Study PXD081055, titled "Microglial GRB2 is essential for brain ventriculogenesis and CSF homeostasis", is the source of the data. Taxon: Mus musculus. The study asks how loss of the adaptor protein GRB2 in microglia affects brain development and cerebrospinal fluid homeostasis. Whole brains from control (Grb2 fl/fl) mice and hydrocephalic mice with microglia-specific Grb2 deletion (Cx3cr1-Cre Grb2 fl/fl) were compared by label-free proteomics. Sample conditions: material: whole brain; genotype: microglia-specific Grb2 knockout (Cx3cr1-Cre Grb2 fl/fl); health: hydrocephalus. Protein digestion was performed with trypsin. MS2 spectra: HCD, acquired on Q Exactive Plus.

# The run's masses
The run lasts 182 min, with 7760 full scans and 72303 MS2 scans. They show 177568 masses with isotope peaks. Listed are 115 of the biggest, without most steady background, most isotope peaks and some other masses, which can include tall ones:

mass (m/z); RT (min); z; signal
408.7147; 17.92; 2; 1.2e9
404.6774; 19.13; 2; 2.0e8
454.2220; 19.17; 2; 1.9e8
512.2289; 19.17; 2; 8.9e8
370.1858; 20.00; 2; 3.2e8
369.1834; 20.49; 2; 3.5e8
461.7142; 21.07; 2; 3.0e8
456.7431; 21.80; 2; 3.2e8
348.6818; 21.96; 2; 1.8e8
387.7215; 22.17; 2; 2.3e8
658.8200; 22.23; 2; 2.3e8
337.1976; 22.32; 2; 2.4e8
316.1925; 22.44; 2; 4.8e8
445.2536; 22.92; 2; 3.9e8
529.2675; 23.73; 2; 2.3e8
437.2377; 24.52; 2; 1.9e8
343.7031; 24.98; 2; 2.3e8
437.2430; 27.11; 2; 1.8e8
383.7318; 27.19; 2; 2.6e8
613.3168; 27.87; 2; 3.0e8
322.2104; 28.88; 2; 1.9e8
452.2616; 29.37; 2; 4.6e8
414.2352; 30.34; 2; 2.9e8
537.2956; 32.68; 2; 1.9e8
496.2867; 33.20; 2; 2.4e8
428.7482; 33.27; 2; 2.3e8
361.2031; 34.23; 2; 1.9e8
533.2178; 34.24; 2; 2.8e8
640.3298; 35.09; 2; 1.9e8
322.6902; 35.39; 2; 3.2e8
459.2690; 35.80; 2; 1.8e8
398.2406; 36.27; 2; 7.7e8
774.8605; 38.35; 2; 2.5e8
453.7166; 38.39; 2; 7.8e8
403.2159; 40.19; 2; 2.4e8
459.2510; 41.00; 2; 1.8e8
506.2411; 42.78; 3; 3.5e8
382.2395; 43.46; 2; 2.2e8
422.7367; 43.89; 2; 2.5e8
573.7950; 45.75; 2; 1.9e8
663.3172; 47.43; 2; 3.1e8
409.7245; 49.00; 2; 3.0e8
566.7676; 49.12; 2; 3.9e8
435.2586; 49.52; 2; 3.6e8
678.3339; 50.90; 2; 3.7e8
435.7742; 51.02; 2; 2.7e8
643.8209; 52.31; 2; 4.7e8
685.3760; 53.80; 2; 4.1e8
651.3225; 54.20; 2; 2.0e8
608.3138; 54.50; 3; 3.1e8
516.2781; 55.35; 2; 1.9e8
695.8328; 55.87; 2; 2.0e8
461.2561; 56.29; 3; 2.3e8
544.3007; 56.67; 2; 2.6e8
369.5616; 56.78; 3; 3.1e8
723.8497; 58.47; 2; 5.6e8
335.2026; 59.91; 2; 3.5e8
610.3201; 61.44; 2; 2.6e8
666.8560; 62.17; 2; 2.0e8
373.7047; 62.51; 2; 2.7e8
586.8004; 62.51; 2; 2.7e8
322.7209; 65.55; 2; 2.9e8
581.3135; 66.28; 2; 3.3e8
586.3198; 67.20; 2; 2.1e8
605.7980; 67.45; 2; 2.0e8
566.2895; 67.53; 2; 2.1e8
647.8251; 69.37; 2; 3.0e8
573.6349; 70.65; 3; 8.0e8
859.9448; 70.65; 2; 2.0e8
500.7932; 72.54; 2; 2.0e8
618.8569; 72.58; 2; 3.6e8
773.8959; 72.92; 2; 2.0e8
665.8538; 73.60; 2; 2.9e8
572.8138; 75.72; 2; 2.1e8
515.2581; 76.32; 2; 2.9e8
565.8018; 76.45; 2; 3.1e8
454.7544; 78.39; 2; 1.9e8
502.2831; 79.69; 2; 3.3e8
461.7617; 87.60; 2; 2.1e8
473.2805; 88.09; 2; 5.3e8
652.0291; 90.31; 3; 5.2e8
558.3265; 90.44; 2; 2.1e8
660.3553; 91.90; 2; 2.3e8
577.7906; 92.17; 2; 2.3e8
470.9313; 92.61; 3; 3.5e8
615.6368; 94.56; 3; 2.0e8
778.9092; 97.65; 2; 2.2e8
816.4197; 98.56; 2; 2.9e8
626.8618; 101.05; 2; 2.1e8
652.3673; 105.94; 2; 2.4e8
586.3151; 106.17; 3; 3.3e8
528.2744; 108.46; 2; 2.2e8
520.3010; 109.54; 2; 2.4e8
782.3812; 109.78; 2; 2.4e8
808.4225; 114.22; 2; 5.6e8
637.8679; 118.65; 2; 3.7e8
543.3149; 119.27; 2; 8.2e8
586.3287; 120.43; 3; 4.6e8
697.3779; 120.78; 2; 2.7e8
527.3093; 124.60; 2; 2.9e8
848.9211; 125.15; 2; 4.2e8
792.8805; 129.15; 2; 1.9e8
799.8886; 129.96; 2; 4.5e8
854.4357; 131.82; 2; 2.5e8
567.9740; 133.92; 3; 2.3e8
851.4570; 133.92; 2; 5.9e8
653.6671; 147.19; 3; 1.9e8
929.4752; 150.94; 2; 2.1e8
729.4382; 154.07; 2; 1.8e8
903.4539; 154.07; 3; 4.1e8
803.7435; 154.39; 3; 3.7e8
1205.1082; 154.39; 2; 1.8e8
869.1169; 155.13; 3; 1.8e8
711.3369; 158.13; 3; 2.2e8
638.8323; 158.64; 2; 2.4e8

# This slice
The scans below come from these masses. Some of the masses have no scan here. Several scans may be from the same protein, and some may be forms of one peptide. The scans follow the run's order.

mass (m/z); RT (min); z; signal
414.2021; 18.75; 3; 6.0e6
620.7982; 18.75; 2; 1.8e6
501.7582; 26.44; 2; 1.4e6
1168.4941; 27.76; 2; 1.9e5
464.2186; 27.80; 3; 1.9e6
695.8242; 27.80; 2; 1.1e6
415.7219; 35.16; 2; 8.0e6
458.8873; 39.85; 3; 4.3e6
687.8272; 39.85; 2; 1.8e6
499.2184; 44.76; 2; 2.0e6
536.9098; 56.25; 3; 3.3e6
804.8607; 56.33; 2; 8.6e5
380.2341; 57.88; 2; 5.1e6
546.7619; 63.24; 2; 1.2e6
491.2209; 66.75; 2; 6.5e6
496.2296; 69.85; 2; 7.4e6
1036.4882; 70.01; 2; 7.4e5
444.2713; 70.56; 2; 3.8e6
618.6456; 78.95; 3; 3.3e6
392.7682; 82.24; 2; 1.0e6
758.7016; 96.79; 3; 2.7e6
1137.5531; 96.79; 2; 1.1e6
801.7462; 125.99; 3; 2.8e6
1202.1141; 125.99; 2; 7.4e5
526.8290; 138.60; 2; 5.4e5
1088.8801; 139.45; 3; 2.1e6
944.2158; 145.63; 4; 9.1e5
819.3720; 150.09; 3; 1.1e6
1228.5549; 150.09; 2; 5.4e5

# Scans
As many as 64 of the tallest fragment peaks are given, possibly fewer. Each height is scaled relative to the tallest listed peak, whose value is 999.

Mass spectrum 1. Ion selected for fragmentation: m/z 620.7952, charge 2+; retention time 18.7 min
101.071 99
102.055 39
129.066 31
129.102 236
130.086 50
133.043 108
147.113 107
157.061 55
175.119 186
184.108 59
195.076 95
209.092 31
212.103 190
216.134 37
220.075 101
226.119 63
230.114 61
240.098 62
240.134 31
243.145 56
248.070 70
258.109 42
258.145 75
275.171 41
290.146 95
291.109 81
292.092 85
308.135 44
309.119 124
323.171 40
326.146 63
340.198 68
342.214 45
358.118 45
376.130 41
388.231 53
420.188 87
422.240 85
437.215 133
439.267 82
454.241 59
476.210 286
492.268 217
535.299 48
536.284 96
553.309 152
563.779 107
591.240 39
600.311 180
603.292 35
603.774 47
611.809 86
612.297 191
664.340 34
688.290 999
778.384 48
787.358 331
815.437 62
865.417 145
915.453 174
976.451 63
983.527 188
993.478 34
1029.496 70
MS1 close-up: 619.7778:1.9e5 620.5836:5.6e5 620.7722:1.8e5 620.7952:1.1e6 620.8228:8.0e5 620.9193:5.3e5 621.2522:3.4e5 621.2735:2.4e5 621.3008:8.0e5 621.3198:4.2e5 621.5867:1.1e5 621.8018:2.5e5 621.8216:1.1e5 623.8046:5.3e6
Fragment ions:
102.055: imm. E
175.119: y1
184.108: a2
195.076: b2-NH3
212.103: b2
243.145: internal NK
290.146: y2
308.135: b3-H2O
309.119: b3-NH3
326.146: b3
340.198: internal PNK
342.214: internal NKV
437.215: b4-NH3
439.267: internal PNKV
454.241: b4
476.210: y4
535.299: b5-H2O
536.284: b5-NH3
553.309: b5
563.779: y10²⁺
591.240: y5
688.290: y6
787.358: y7
915.453: y8
1029.496: y9
ID: NPNKVPDGEDR - 0.90
Source protein: Reticulon-3 (Rtn3, Q9ES97)
Probable second peptide in the scan: C[Carbamidomethyl]SQSNNQFQK [z=2] - y1 147.113, b2 248.070, y2 275.171, b3 376.130, y3 422.240, y5 664.340, y6 778.384, y7 865.417, y8 993.478

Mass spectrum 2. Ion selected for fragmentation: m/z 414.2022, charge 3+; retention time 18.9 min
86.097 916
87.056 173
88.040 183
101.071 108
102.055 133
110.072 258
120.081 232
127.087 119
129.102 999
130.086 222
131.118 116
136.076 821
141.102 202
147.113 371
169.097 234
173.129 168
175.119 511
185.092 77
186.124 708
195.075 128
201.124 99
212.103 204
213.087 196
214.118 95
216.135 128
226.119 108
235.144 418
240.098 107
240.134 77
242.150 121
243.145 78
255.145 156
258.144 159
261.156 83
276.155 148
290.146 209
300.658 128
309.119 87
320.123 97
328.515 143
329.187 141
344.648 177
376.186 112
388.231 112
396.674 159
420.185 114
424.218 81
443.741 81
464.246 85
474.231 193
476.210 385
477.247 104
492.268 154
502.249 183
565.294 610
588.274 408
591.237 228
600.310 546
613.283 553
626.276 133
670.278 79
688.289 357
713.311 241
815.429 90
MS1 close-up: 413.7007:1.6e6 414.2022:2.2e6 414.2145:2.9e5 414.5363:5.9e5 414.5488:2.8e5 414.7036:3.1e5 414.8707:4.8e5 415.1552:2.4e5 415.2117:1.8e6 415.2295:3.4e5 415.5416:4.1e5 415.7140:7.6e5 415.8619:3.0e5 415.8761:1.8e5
Same neutral mass as scan 1, at another charge and at about the same time. The peaks in common include scan 1's b2, y1, y2, y4, y5 and y6.
Fragment ions:
87.056: a1
88.040: imm. D
102.055: imm. E
175.119: y1
195.075: b2-NH3
212.103: b2
290.146: y2
309.119: b3-NH3
344.648: y6²⁺
376.186: y10³⁺
476.210: y4
591.237: y5
670.278: y6-H2O
688.289: y6
ID: NPNKVPDGEDR - 0.99
Source protein: Reticulon-3 (Rtn3, Q9ES97)

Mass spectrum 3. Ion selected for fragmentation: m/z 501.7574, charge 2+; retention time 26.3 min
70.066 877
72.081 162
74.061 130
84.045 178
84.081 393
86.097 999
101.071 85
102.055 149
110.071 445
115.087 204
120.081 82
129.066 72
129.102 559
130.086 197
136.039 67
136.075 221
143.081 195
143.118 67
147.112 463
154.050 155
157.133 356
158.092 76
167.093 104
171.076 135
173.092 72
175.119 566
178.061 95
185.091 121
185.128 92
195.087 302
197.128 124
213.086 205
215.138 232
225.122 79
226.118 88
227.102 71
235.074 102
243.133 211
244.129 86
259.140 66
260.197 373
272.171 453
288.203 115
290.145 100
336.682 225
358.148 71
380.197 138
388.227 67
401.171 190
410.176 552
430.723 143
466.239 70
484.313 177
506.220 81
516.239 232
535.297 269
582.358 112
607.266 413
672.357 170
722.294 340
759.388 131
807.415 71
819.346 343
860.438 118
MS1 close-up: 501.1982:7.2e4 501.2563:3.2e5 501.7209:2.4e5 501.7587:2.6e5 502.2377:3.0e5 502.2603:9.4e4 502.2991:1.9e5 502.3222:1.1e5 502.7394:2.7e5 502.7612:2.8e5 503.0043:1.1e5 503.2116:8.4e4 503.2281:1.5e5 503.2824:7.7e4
Fragment ions:
72.081: imm. V
74.061: imm. T
110.071: imm. H
115.087: a2
120.081: imm. F
143.081: b2
158.092: y1-NH3
175.119: y1
226.118: b3-H2O
244.129: b3
336.682: y5²⁺
380.197: y6²⁺
388.227: y3
430.723: y7²⁺
466.239: y8²⁺
535.297: y4
672.357: y5
759.388: y6
860.438: y7
ID: AATSHFNVR - 0.99
Source protein: N-acetylgalactosamine kinase (Galk2, Q68FH4)
Probable second peptide in the scan: ALPDTSEDR [z=2] - b2 185.128, y2 290.145, y4 506.220, y5 607.266, y6 722.294, y7 819.346

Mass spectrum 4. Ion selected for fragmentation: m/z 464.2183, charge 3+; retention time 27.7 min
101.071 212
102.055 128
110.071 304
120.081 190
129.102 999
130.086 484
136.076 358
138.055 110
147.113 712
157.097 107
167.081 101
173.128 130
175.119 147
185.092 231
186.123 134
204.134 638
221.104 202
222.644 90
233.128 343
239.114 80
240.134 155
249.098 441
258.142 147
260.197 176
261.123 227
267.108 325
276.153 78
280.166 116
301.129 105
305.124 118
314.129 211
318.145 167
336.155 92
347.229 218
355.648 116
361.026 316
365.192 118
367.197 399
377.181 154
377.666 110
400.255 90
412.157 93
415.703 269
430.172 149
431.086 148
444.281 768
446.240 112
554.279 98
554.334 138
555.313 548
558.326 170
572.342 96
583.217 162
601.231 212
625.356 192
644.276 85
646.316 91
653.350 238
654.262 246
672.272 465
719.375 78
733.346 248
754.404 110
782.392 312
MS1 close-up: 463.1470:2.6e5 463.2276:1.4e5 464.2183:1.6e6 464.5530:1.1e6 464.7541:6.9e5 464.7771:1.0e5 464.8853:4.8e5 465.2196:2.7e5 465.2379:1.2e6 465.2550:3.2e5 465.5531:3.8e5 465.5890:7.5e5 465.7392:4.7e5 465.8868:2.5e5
Fragment ions:
101.071: imm. Q
102.055: a1
110.071: imm. H
129.102: y1-H2O
130.086: y1-NH3
136.076: imm. Y
147.113: y1
157.097: internal PS-CO
167.081: internal PS-H2O
185.092: internal PS
222.644: y4²⁺
239.114: a2
249.098: b2-H2O
260.197: y2
267.108: b2
301.129: internal HY
347.229: y3
412.157: b3-H2O
430.172: b3
444.281: y4
554.334: y5-H2O
555.313: y5-NH3
572.342: y5
601.231: b5
644.276: a6
654.262: b6-H2O
672.272: b6
719.375: y6
ID: EHYGNAM[Oxidation]QPSIK - 0.99
Source protein: Phytanoyl-CoA hydroxylase-interacting protein-like (Phyhipl, Q8BGT8)

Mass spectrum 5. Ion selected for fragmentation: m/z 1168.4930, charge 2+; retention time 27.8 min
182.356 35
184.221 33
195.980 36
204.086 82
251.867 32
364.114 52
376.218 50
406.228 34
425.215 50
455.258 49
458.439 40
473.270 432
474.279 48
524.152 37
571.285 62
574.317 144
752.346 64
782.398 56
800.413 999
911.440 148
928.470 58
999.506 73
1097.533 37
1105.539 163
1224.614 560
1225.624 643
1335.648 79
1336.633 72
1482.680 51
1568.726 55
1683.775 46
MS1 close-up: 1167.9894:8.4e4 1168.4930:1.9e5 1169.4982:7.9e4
Fragment ions:
364.114: b3
376.218: y3
425.215: internal QPQA
455.258: y4-H2O
473.270: y4
574.317: y5
782.398: y7-H2O
800.413: y7
911.440: y8-NH3
928.470: y8
999.506: y9
1224.614: y11
1225.624: y11 iso1
1335.648: y12-NH3
ID: SEM[Oxidation]C[Carbamidomethyl]ENSEQPQAQPETPTQK as its M+1 isotope - 0.45 or SEM[Oxidation]C[Carbamidomethyl]EN[Deamidated]SEQPQAQPETPTQK - 0.40 or SEM[Oxidation]C[Carbamidomethyl]ENSEQ[Deamidated]PQAQPETPTQK - 0.10
Deamidation and a 13C precursor both add about 1 Da.
Source protein: Reticulon-3 (Rtn3, Q9ES97)

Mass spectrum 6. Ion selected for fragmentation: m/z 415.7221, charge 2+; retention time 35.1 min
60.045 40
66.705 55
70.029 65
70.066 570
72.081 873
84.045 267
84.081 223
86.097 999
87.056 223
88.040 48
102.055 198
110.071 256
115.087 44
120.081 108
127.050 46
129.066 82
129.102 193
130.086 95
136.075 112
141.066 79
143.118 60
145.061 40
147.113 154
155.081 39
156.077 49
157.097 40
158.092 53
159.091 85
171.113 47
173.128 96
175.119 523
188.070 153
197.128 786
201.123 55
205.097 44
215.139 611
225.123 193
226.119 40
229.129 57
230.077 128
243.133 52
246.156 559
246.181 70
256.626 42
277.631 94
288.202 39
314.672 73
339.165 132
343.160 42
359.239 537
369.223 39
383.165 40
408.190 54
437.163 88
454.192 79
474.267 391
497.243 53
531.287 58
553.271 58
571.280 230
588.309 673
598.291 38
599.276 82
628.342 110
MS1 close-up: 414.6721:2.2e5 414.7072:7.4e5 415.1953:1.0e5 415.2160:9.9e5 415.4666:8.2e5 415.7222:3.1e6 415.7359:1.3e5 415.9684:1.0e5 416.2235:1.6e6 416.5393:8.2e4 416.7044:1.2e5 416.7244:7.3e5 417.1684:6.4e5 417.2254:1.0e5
Fragment ions:
84.045: imm. E-H2O
86.097: imm. L/I
87.056: imm. N
88.040: imm. D
102.055: a1
158.092: y1-NH3
175.119: y1
215.139: a2
225.123: b2-H2O
229.129: y2-NH3
230.077: internal ND
243.133: b2
246.156: y2
339.165: b3-H2O
343.160: internal LND
359.239: y3
454.192: b4-H2O
474.267: y4
571.280: y5-NH3
588.309: y5
ID: ELNDLAR - 0.99
Source protein: Ubiquitin-conjugating enzyme E2 D2 (Ube2d2, P62838)

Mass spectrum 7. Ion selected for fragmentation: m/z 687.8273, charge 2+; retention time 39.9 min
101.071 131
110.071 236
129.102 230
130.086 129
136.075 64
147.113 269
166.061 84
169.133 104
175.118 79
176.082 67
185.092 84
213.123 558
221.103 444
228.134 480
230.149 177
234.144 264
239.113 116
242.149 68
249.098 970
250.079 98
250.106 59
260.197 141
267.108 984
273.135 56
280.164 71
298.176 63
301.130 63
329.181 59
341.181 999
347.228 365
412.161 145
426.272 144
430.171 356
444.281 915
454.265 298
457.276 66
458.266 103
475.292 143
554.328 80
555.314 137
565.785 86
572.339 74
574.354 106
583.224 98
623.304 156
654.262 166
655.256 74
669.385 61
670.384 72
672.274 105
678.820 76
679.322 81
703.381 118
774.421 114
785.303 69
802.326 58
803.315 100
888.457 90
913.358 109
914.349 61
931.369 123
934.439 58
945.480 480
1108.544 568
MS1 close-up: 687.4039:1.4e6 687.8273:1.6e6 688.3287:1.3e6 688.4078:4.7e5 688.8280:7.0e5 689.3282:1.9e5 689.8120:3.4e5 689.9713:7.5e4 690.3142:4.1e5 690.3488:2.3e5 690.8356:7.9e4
Compared with scan 4, the neutral mass is about 15.99 Da lighter. Recurring here: scan 4's b2, b3, b6, y1, y2, y3, y4 and y5. Moved by the same mass: scan 4's y6 to 703.381.
Fragment ions:
101.071: imm. Q
110.071: imm. H
129.102: y1-H2O
130.086: y1-NH3
136.075: imm. Y
147.113: y1
185.092: internal PS
239.113: a2
249.098: b2-H2O
260.197: y2
267.108: b2
273.135: internal HY-CO
280.164: internal PSI-H2O
298.176: internal PSI
301.130: internal HY
347.228: y3
412.161: b3-H2O
426.272: y4-H2O
430.171: b3
444.281: y4
554.328: y5-H2O
555.314: y5-NH3
572.339: y5
583.224: b5-H2O
623.304: y11²⁺
654.262: b6-H2O
672.274: b6
678.820: p-H2O²⁺
679.322: p-H2O²⁺ iso1
703.381: y6
774.421: y7
785.303: b7-H2O
803.315: b7
888.457: y8
913.358: b8-H2O
914.349: b8-NH3
931.369: b8
945.480: y9
1108.544: y10
ID: EHYGNAMQPSIK - 0.99
Source protein: Phytanoyl-CoA hydroxylase-interacting protein-like (Phyhipl, Q8BGT8)

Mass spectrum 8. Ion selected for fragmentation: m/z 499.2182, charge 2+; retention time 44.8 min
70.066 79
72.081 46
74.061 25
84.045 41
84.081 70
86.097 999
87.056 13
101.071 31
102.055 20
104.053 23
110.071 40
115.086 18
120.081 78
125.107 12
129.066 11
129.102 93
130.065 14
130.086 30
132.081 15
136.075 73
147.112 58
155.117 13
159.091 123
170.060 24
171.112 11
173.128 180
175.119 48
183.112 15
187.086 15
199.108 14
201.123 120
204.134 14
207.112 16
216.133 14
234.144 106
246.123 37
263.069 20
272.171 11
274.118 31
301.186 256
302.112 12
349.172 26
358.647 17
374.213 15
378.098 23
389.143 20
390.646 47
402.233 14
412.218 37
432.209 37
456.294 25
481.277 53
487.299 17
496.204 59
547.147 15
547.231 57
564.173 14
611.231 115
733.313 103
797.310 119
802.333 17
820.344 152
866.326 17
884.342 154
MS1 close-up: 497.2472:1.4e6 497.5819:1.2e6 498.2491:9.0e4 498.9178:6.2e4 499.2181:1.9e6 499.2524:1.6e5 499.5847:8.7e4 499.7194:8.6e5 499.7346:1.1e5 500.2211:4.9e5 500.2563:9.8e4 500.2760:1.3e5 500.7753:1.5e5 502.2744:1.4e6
Fragment ions:
84.081: imm. K-NH3
86.097: imm. L/I
104.053: imm. M
129.102: y1-H2O
130.086: y1-NH3
147.112: y1
159.091: imm. W
173.128: a2
183.112: b2-H2O
201.123: b2
216.133: y2-H2O
234.144: y2
246.123: internal SW-CO
263.069: internal DM[Oxidation]
274.118: internal SW
302.112: internal WD
349.172: y3
378.098: internal DM[Oxidation]D
389.143: internal SWD
390.646: y6-NH3²⁺
432.209: y4-CH4SO
496.204: y4
547.231: y5-CH4SO
564.173: internal WDM[Oxidation]D
611.231: y5
733.313: y6-CH4SO
797.310: y6
820.344: y7-CH4SO
866.326: y7-H2O
884.342: y7
ID: ISWDM[Oxidation]DSK - 0.99
Source protein: Phytanoyl-CoA hydroxylase-interacting protein-like (Phyhipl, Q8BGT8)

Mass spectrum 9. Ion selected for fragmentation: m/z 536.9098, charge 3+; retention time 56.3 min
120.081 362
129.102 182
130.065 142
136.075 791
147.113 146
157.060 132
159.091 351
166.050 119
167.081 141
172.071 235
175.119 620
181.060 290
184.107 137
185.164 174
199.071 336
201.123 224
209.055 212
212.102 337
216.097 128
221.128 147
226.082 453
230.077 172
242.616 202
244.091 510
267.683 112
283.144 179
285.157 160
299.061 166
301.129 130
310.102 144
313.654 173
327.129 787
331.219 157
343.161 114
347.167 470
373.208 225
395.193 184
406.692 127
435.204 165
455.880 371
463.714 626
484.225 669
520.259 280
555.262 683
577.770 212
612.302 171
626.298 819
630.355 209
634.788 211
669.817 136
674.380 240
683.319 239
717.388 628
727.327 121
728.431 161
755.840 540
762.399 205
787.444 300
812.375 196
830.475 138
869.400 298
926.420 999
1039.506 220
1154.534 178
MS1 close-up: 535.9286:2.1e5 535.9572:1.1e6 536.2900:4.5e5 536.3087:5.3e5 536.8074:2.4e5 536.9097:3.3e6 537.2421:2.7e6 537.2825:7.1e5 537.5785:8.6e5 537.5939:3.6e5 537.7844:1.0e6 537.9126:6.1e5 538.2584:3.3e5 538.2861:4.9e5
Fragment ions:
159.091: imm. W
175.119: y1
184.107: internal NP-CO
212.102: internal NP
216.097: a2
226.082: b2-H2O
230.077: internal ND
242.616: y4²⁺
244.091: b2
301.129: internal GGW
313.654: y6²⁺
327.129: internal PND
343.161: internal NDL
347.167: y3
406.692: y7²⁺
435.204: y8²⁺
455.880: y13³⁺
463.714: y9²⁺
484.225: y4
520.259: y10²⁺
555.262: y5
577.770: y11²⁺
626.298: y6
634.788: y12²⁺
683.319: y13²⁺
812.375: y7
869.400: y8
926.420: y9
1039.506: y10
1154.534: y11
ID: ENPNDLGGWAAHGDR - 0.99
Source protein: Reticulon-3 (Rtn3, Q9ES97)

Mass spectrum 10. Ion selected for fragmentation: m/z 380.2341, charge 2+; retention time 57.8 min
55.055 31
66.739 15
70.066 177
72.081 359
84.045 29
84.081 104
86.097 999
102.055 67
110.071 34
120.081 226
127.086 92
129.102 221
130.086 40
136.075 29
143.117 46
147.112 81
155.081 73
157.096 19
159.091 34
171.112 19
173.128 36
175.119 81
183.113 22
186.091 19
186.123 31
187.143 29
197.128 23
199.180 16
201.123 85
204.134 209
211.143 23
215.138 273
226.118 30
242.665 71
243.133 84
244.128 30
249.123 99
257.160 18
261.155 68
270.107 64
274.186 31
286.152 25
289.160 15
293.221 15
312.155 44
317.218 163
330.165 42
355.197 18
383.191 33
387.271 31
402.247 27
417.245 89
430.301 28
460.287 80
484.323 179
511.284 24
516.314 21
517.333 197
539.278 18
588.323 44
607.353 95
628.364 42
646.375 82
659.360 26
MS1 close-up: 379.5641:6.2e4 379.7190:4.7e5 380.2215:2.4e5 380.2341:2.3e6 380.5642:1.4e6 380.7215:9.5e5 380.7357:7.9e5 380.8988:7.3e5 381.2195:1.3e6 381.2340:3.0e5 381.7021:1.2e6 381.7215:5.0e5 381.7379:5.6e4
Fragment ions:
84.045: imm. E-H2O
84.081: imm. K-NH3
86.097: imm. L/I
102.055: imm. E
129.102: y1-H2O
130.086: y1-NH3
143.117: internal LG-CO
147.112: y1
171.112: internal LG
173.128: internal SL-CO
183.113: internal SL-H2O
186.123: y2-H2O
201.123: internal SL
204.134: y2
215.138: a2
243.133: b2
312.155: b3-H2O
317.218: y3
330.165: b3
430.301: y4
517.333: y5
628.364: y6-H2O
646.375: y6
ID: LESLLGK - 0.95
Source protein: Reticulon-3 (Rtn3, Q9ES97) (or a close relative)

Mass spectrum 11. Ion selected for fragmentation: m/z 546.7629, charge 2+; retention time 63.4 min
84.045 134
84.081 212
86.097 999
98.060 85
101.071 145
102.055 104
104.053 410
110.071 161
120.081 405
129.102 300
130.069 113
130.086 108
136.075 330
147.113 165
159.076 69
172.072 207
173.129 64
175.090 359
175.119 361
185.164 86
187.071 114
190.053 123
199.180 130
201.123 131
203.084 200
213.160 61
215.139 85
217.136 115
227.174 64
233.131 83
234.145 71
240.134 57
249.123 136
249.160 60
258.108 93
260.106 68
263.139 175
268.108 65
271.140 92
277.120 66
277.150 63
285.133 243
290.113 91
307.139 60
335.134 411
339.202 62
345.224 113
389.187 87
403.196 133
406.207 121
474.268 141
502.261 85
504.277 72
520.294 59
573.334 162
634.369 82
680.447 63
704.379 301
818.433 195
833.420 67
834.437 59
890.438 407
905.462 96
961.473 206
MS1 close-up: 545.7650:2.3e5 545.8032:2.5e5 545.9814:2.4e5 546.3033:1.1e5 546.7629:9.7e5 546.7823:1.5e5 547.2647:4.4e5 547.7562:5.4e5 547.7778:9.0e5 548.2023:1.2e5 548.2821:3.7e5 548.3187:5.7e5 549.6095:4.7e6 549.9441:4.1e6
Fragment ions:
84.045: imm. E-H2O
86.097: imm. L/I
102.055: imm. E
104.053: imm. M
175.090: a2
175.119: y1
203.084: b2
258.108: internal AGE
260.106: b3
345.224: y3
474.268: y4
573.334: y5
704.379: y6
833.420: y7
890.438: y8
961.473: y9
ID: MAGEMVEGLR - 0.99
Source protein: Fractalkine (Cx3cl1, O35188)

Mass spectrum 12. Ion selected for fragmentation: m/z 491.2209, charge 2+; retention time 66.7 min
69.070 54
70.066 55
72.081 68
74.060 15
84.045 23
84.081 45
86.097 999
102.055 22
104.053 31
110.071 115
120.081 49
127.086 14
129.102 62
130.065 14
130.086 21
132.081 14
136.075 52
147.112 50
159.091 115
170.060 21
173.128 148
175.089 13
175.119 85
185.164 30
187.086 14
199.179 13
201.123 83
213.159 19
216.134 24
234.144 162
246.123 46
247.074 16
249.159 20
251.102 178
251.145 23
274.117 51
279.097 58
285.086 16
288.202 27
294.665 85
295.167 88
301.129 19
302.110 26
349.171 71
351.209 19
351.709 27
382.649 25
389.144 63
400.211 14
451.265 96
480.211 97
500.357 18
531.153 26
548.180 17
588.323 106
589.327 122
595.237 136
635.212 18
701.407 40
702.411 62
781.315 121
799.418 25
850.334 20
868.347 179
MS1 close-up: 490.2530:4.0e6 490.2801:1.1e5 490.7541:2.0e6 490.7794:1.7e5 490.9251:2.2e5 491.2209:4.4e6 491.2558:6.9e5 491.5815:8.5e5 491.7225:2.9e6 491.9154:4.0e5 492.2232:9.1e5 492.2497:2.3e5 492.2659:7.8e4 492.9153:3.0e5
Against scan 8, the neutral mass is about 15.99 Da lighter. Recurring here: scan 8's b2, y1, y2 and y3. Moved by the same mass: that scan's y4 to 480.211, y5 to 595.237, y6 to 781.315, y7 to 868.347.
Fragment ions:
84.081: imm. K-NH3
86.097: imm. L/I
104.053: imm. M
129.102: y1-H2O
130.086: y1-NH3
147.112: y1
159.091: imm. W
173.128: a2
201.123: b2
216.134: y2-H2O
234.144: y2
246.123: internal SW-CO
247.074: internal DM
274.117: internal SW
302.110: internal WD
349.171: y3
382.649: y6-NH3²⁺
389.144: internal SWD
480.211: y4
548.180: internal WDMD
595.237: y5
781.315: y6
850.334: y7-H2O
868.347: y7
ID: ISWDMDSK - 0.99
Source protein: Phytanoyl-CoA hydroxylase-interacting protein-like (Phyhipl, Q8BGT8)

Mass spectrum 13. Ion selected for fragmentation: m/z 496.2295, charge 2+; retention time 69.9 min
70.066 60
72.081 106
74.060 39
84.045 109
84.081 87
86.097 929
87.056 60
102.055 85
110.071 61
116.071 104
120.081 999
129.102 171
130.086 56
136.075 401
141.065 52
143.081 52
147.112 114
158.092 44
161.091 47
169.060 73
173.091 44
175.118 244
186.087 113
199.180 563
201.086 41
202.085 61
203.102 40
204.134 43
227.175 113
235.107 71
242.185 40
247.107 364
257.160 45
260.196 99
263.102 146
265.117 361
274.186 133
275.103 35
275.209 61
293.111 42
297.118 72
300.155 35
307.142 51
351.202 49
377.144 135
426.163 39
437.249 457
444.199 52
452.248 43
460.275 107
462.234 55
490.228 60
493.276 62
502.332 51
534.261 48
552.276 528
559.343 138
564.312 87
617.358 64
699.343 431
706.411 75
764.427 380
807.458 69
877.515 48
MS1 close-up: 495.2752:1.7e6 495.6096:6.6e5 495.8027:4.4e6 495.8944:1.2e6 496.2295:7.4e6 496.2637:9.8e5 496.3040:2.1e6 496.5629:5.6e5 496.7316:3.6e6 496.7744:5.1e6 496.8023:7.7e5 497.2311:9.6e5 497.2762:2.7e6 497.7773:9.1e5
Fragment ions:
72.081: imm. V
84.045: imm. E-H2O
102.055: a1
120.081: imm. F
136.075: imm. Y
158.092: y1-NH3
175.118: y1
235.107: internal FD-CO
257.160: y2-NH3
263.102: internal FD
265.117: a2
274.186: y2
275.103: b2-H2O
293.111: b2
426.163: internal YFD
437.249: y3
534.261: y4-H2O
552.276: y4
699.343: y5
ID: EYFDYVR - 0.99
Source protein: Phytanoyl-CoA hydroxylase-interacting protein-like (Phyhipl, Q8BGT8)
Probable second peptide in the scan: ANTFVAELK [z=2] - y1 147.112, b2 186.087, y2 260.196, y4 460.275, y5 559.343, y6 706.411, y7 807.458

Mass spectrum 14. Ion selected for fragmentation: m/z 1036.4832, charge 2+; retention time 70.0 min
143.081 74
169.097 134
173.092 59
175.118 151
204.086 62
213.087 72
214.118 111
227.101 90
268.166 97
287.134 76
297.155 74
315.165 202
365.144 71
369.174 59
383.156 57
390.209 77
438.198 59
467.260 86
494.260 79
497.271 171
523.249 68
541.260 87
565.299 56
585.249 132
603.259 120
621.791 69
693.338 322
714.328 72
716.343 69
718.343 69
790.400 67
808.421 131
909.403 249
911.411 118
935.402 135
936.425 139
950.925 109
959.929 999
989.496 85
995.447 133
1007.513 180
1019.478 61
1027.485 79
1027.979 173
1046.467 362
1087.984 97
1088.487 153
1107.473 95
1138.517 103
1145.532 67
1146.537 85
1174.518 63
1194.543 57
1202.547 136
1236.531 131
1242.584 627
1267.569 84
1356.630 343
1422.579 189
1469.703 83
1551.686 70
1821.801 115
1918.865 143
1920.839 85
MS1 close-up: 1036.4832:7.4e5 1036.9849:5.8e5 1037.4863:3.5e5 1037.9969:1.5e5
Fragment ions:
175.118: y1
287.134: y2-NH3
585.249: b6-H2O
603.259: b6
621.791: y10²⁺
693.338: y5
716.343: b7
909.403: y7
936.425: y16²⁺
1027.485: p-H2O²⁺
1027.979: p-NH3²⁺
1046.467: y8
1145.532: y9
1146.537: b11-NH3
1242.584: y10
1356.630: y11
1469.703: y12
ID: SLGSEEINPVHTDNFQER - 0.99
Source protein: Fractalkine (Cx3cl1, O35188)

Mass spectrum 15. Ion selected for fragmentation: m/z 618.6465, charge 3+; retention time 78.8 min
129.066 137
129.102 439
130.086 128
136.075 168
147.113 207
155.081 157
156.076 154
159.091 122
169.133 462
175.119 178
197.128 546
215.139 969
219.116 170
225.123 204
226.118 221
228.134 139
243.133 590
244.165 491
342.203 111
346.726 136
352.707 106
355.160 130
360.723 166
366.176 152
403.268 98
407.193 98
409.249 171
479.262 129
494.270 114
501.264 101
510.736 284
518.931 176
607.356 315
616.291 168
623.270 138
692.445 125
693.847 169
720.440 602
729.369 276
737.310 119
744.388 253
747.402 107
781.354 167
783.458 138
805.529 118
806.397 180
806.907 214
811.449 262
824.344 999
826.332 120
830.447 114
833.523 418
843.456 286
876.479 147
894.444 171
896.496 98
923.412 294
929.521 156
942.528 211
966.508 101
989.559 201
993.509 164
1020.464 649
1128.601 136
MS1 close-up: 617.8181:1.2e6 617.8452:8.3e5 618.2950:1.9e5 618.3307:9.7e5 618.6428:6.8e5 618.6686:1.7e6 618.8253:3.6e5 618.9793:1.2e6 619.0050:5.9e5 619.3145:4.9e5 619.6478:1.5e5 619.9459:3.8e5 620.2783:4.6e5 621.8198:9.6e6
Fragment ions:
129.102: y1-H2O
130.086: y1-NH3
147.113: y1
159.091: imm. W
215.139: a2
225.123: b2-H2O
226.118: internal GPA
243.133: b2
244.165: y2
355.160: internal QEP
501.264: y4
518.931: y13³⁺
616.291: y5
693.847: y11²⁺
729.369: y12²⁺
744.388: y6
806.397: y14²⁺
843.456: y7
942.528: y8
1128.601: y9
ID: EIGPAEEWVVKDQEPK - 0.99
Source protein: Reticulon-3 (Rtn3, Q9ES97)

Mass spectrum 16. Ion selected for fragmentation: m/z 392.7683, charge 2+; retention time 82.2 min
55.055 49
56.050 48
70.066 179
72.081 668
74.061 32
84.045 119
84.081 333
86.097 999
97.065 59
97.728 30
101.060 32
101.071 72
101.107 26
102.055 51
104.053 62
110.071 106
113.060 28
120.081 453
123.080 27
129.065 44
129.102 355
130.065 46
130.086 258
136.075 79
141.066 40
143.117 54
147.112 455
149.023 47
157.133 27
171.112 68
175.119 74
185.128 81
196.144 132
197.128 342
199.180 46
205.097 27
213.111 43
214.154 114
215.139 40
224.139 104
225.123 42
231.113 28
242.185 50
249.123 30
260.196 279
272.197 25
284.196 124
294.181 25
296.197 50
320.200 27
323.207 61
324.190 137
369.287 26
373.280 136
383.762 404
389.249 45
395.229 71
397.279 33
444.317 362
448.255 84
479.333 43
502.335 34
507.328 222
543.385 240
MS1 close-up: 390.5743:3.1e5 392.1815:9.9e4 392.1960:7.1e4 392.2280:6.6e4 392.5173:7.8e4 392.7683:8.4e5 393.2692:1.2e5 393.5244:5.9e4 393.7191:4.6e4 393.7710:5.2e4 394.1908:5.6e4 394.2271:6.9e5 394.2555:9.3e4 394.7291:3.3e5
Fragment ions:
72.081: imm. V
84.045: imm. Q-NH3
84.081: imm. K-NH3
86.097: imm. L/I
101.071: a1
101.107: imm. K
129.102: y1-H2O
130.086: y1-NH3
143.117: internal VA-CO
147.112: y1
157.133: internal AL-CO
171.112: internal VA
185.128: internal AL
214.154: a2
224.139: b2-H2O
225.123: b2-NH3
242.185: y2-H2O
260.196: y2
272.197: y5²⁺
284.196: internal LVA
323.207: b3-H2O
324.190: b3-NH3
373.280: y3
383.762: p-H2O²⁺
395.229: b4-NH3
397.279: internal LVAL
444.317: y4
507.328: b5-H2O
543.385: y5
ID: QLVALLK - 0.99
Source protein: Epsin-2 (Epn2, Q8CHU3)

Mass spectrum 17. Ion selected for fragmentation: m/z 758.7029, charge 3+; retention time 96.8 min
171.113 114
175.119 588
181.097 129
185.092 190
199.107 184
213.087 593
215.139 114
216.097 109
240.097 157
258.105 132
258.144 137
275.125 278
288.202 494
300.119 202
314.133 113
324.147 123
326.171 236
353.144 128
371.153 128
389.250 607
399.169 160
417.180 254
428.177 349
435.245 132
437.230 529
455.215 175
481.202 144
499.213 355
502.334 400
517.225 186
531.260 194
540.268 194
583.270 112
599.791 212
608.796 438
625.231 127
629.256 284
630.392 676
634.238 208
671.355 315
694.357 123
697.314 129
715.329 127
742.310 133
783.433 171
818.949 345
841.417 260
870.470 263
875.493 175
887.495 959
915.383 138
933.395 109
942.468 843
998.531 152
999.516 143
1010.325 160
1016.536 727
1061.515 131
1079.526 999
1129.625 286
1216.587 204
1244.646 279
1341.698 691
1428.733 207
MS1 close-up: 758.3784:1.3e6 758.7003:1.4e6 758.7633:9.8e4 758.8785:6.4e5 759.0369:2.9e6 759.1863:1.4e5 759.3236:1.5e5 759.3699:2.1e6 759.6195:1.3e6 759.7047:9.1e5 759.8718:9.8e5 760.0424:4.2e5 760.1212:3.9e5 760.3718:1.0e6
Fragment ions:
171.113: internal PT-CO
175.119: y1
181.097: internal PT-H2O
185.092: internal SP
199.107: internal PT
213.087: b2-H2O
215.139: internal LT
216.097: internal TGG
288.202: y2
300.119: internal SPD
314.133: b3-H2O
326.171: internal PDL
371.153: b4-H2O
389.250: y3
417.180: internal PTMS
428.177: b5-H2O
435.245: y7-H2O²⁺
455.215: internal PDLE
499.213: b6-H2O
502.334: y4
517.225: b6
583.270: internal PDLEQ
629.256: internal PTMSPD
630.392: y5
671.355: y11²⁺
697.314: b8-H2O
715.329: b8
870.470: y7-NH3
887.495: y7
915.383: b10-H2O
933.395: b10
998.531: y8-H2O
999.516: y8-NH3
1016.536: y8
1129.625: y9
1244.646: y10
1341.698: y11
1428.733: y12
ID: ETTGGAPTMSPDLEQEQLTIR - 0.99
Source protein: Reticulon-3 (Rtn3, Q9ES97)

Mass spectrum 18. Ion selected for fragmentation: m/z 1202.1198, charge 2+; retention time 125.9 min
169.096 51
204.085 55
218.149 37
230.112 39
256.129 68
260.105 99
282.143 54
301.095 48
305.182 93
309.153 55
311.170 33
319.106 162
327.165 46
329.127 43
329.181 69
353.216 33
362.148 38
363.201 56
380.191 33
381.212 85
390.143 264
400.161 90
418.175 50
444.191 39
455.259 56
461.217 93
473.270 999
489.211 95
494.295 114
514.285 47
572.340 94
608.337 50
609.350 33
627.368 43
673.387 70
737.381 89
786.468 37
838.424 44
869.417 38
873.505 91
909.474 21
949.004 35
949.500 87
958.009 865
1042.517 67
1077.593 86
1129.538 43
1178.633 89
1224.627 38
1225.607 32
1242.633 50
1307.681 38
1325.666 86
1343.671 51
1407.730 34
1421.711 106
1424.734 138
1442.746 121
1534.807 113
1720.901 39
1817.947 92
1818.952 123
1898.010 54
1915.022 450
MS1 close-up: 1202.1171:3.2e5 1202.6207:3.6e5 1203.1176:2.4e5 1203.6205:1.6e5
Fragment ions:
169.096: internal AP
218.149: y2
230.112: internal SAA
256.129: internal PAS
260.105: b2
282.143: internal PPS
301.095: internal C[Carbamidomethyl]SA-H2O
305.182: y3
319.106: internal C[Carbamidomethyl]SA
327.165: internal SAAP
329.127: b3-H2O
381.212: internal PPSV
390.143: internal C[Carbamidomethyl]SAA
400.161: b4-H2O
418.175: b4
455.259: y5-H2O
461.217: a5
473.270: y5
489.211: b5
494.295: internal PPSVL
572.340: y6
608.337: internal PPSVLN
673.387: y7
786.468: y8
869.417: b9
873.505: y9
909.474: y18²⁺
949.004: y19-H2O²⁺
949.500: y19-NH3²⁺
958.009: y19²⁺
1077.593: y11
1178.633: y12
1307.681: y13
1421.711: y14
1534.807: y15
1720.901: y17
1817.947: y18
1818.952: y18 iso1
1915.022: y19
ID: VC[Carbamidomethyl]SAAPPSVLNETGFSLTVPASAK - 0.99
Source protein: Reticulon-3 (Rtn3, Q9ES97)

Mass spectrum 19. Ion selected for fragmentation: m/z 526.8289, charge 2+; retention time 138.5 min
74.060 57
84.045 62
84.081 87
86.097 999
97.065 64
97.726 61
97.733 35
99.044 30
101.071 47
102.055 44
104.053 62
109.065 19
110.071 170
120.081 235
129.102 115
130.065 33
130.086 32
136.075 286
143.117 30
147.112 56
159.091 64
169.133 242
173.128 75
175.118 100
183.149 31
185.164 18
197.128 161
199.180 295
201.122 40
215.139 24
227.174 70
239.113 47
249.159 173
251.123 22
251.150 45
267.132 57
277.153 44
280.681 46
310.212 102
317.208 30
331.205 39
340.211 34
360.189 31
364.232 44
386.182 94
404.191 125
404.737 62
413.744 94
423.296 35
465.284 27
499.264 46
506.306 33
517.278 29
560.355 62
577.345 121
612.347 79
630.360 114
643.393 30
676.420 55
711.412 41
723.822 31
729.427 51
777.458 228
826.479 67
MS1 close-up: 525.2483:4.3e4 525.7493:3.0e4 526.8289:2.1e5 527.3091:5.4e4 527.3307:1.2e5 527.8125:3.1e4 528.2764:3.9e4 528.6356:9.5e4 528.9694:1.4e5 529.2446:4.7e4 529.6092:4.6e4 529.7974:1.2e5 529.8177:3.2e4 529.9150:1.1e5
Fragment ions:
74.060: imm. T
86.097: imm. L/I
110.071: imm. H
120.081: imm. F
169.133: internal PV-CO
197.128: internal PV
199.180: a2
227.174: b2
239.113: internal HT
251.150: internal IH
267.132: y2
310.212: internal LPV
364.232: internal LIH
386.182: y3-H2O
404.191: y3
404.737: y7-H2O²⁺
413.744: y7²⁺
423.296: b4
465.284: internal LIHT
499.264: y4-H2O
517.278: y4
560.355: internal PVLIH
612.347: y5-H2O
630.360: y5
711.412: y6-H2O
729.427: y6
826.479: y7
ID: LLPVLIHTF - 0.99
Source protein: Metaxin-1 (Mtx1, P47802)

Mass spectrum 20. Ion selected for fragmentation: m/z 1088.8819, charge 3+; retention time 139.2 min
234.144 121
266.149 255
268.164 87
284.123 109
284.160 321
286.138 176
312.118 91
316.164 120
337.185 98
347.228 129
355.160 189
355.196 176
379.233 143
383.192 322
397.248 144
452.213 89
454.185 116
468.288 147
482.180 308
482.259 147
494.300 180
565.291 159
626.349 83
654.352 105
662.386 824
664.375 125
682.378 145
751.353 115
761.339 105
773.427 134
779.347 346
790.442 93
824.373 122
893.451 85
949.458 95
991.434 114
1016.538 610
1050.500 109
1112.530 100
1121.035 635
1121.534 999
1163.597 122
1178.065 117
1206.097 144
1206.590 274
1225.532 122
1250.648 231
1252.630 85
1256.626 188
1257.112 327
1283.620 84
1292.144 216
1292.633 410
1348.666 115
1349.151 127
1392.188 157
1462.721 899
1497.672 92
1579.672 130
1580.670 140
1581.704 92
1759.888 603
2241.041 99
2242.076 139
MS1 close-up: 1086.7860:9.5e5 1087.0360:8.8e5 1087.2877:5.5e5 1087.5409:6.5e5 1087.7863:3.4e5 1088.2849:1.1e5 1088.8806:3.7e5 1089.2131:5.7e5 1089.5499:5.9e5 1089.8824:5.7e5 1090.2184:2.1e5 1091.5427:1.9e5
Fragment ions:
234.144: y2
266.149: internal PVS-H2O
268.164: internal APV
284.123: internal DAP
284.160: internal PVS
286.138: b3
316.164: internal PAF
347.228: y3
355.160: internal PEQ
355.196: a4
383.192: b4
452.213: internal PEQP
482.180: internal PC[Carbamidomethyl]SH
482.259: b5
494.300: y4
662.386: y6
664.375: b7-H2O
682.378: b7
773.427: y7-NH3
790.442: y7
1016.538: y9
1112.530: y20-NH3²⁺
1121.035: y20²⁺
1121.534: y20²⁺ iso1
1163.597: y10
1206.097: y22²⁺
1206.590: y22²⁺ iso1
1250.648: y11
1256.626: y23²⁺
1283.620: y24-NH3²⁺
1292.144: y24²⁺
1348.666: y25²⁺
1392.188: y26²⁺
1462.721: y13
1759.888: y16
2241.041: y20
ID: VDAPVSLATGIPC[Carbamidomethyl]SHPSIPDSFPEQPAFLSK - 0.99
Source protein: Reticulon-3 (Rtn3, Q9ES97)

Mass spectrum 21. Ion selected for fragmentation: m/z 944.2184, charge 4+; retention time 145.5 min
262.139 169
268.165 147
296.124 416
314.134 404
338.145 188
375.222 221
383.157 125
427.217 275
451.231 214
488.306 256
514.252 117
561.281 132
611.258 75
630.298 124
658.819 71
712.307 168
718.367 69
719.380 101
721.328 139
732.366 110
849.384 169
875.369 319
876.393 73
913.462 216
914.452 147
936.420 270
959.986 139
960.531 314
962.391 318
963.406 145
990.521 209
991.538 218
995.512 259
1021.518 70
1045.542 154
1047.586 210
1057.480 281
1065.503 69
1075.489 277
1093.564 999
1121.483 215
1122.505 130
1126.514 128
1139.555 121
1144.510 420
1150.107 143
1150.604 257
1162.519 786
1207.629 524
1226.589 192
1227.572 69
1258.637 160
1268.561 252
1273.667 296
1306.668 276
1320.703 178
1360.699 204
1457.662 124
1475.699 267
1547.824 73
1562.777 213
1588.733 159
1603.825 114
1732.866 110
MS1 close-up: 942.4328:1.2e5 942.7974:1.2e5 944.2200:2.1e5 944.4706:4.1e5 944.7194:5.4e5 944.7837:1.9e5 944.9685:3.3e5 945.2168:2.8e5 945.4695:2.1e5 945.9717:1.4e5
Fragment ions:
262.139: y2
268.165: internal PVA
296.124: internal PSE-H2O
314.134: internal PSE
338.145: b3
375.222: y3
427.217: internal PSEL
451.231: b4
488.306: y4
611.258: b5
630.298: b11²⁺
712.307: b6
875.369: b7
959.986: y17²⁺
960.531: y8
962.391: b8
995.512: y18²⁺
1047.586: y9
1057.480: b9-H2O
1075.489: b9
1093.564: y20²⁺
1144.510: b10-H2O
1150.107: y21²⁺
1150.604: y21²⁺ iso1
1162.519: b10
1273.667: y11
1306.668: y24²⁺
1360.699: y12
1588.733: b14
1603.825: y14
1732.866: y15
ID: AEHIC[Carbamidomethyl]TYSLSPSELPVASVEKDSPESPFEVIIDK - 0.99
Source protein: Reticulon-3 (Rtn3, Q9ES97)

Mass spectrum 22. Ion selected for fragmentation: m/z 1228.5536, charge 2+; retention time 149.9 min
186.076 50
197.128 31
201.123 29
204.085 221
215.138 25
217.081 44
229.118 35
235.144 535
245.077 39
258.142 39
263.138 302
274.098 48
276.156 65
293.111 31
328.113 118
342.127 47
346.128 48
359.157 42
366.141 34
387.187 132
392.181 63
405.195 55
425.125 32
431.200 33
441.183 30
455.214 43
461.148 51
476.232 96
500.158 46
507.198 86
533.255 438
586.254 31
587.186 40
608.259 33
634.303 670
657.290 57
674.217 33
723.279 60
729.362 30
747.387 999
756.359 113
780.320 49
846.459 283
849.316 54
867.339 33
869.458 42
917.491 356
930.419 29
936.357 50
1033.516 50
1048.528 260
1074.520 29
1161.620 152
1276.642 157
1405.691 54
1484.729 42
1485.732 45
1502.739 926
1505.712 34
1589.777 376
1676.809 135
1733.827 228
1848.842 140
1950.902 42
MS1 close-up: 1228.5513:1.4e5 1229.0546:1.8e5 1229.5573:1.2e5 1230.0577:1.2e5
Fragment ions:
197.128: internal LT-H2O
201.123: internal VE-CO
215.138: internal LT
217.081: internal DT
229.118: internal VE
235.144: a2
245.077: internal ED
258.142: y2-H2O
263.138: b2
276.156: y2
342.127: internal PED
359.157: internal TGAE
387.187: y3-H2O
392.181: b3
405.195: y3
455.214: internal PEDL
461.148: internal EDTD
476.232: y4
533.255: y5
586.254: internal PEDLM
608.259: b5
634.303: y6
657.290: internal PEDLMA
723.279: b6
747.387: y7
846.459: y8
849.316: b8-H2O
867.339: b8
917.491: y9
936.357: b9-H2O
1048.528: y10
1161.620: y11
1276.642: y12
1405.691: y13
1484.729: y14-H2O
1485.732: y14-NH3
1502.739: y14
1589.777: y15
1676.809: y16
1733.827: y17
1848.842: y18
ID: YVEDTDGSSPEDLMAVLTGAEEK - 0.99
Source protein: Reticulon-3 (Rtn3, Q9ES97)

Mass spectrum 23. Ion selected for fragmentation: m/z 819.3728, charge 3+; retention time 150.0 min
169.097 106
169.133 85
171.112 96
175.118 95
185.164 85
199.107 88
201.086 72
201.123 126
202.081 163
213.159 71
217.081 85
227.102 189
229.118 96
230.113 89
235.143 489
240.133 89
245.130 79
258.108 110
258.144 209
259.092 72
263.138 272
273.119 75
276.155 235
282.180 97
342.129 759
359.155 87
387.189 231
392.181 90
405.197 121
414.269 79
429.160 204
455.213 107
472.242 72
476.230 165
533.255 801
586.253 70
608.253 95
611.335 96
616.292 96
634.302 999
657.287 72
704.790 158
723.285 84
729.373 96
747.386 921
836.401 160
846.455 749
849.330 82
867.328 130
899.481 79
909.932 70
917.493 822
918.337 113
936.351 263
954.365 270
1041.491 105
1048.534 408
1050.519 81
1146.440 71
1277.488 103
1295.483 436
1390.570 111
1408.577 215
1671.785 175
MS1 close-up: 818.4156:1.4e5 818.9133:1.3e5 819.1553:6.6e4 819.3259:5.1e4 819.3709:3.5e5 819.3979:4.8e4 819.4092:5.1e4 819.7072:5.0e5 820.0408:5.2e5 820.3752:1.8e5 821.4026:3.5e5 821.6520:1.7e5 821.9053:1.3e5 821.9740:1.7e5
Same neutral mass as scan 22, in a different charge state and at about the same time. Shared peaks include that scan's y3, y4, y5, y6, y7, y8, y9 and y10.
Fragment ions:
171.112: internal AV
185.164: internal VL-CO
199.107: internal PE-CO
201.086: internal AE
201.123: internal VE-CO
213.159: internal VL
217.081: internal DT
227.102: internal PE
229.118: internal VE
230.113: internal TGA
235.143: a2
245.130: b2-H2O
258.108: internal GAE
258.144: y2-H2O
259.092: internal EE
263.138: b2
276.155: y2
342.129: internal PED
359.155: internal TGAE
387.189: y3-H2O
392.181: b3
405.197: y3
429.160: internal SPED
455.213: internal PEDL
476.230: y4
533.255: y5
586.253: internal PEDLM
608.253: b5
616.292: y6-H2O
634.302: y6
657.287: internal PEDLMA
723.285: b6
729.373: y7-H2O
747.386: y7
846.455: y8
849.330: b8-H2O
867.328: b8
899.481: y9-H2O
917.493: y9
936.351: b9-H2O
954.365: b9
1048.534: y10
1277.488: b12-H2O
1295.483: b12
1390.570: b13-H2O
1408.577: b13
ID: YVEDTDGSSPEDLMAVLTGAEEK - 0.99
Source protein: Reticulon-3 (Rtn3, Q9ES97)

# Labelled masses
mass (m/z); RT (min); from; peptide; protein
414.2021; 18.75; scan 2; NPNKVPDGEDR; Rtn3
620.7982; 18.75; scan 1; NPNKVPDGEDR; Rtn3
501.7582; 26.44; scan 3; AATSHFNVR; Galk2
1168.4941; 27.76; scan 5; SEM[Oxidation]C[Carbamidomethyl]ENSEQPQAQPETPTQK as its M+1 isotope (uncertain); Rtn3
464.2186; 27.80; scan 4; EHYGNAM[Oxidation]QPSIK; Phyhipl
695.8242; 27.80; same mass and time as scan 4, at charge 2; EHYGNAM[Oxidation]QPSIK; Phyhipl
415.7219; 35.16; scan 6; ELNDLAR; Ube2d2
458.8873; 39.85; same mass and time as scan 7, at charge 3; EHYGNAMQPSIK; Phyhipl
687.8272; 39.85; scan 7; EHYGNAMQPSIK; Phyhipl
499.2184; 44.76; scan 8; ISWDM[Oxidation]DSK; Phyhipl
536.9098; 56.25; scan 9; ENPNDLGGWAAHGDR; Rtn3
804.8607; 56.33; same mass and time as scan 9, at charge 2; ENPNDLGGWAAHGDR; Rtn3
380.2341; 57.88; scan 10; LESLLGK; Rtn3 (or a close relative)
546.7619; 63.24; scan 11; MAGEMVEGLR; Cx3cl1
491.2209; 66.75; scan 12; ISWDMDSK; Phyhipl
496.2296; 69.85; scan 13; EYFDYVR; Phyhipl
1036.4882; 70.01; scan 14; SLGSEEINPVHTDNFQER; Cx3cl1
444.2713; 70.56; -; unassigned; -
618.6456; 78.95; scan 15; EIGPAEEWVVKDQEPK; Rtn3
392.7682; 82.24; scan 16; QLVALLK; Epn2
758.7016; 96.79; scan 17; ETTGGAPTMSPDLEQEQLTIR; Rtn3
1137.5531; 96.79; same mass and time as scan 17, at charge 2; ETTGGAPTMSPDLEQEQLTIR; Rtn3
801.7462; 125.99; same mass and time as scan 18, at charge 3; VC[Carbamidomethyl]SAAPPSVLNETGFSLTVPASAK; Rtn3
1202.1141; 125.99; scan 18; VC[Carbamidomethyl]SAAPPSVLNETGFSLTVPASAK; Rtn3
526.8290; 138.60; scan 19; LLPVLIHTF; Mtx1
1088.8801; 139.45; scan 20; VDAPVSLATGIPC[Carbamidomethyl]SHPSIPDSFPEQPAFLSK; Rtn3
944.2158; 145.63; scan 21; AEHIC[Carbamidomethyl]TYSLSPSELPVASVEKDSPESPFEVIIDK; Rtn3
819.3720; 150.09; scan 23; YVEDTDGSSPEDLMAVLTGAEEK; Rtn3
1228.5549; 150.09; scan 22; YVEDTDGSSPEDLMAVLTGAEEK; Rtn3

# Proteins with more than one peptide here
- Scans 1, 2, 5, 9, 10, 15, 17, 18, 20, 21, 22 and 23: 10 peptides of Reticulon-3 (Rtn3, Q9ES97). These scans cover residues 141-198, 208-241, 254-268, 509-528, 558-611 and 664-684 of its 964 residues. 1 of the peptides could also come from a close relative.
- Scans 4, 7, 8, 12 and 13: 3 peptides of Phytanoyl-CoA hydroxylase-interacting protein-like (Phyhipl, Q8BGT8). These scans cover residues 67-74 and 192-210 of its 375 residues.
- Scans 11 and 14: 2 peptides of Fractalkine (Cx3cl1, O35188). These scans cover residues 259-276 and 370-379 of its 395 residues.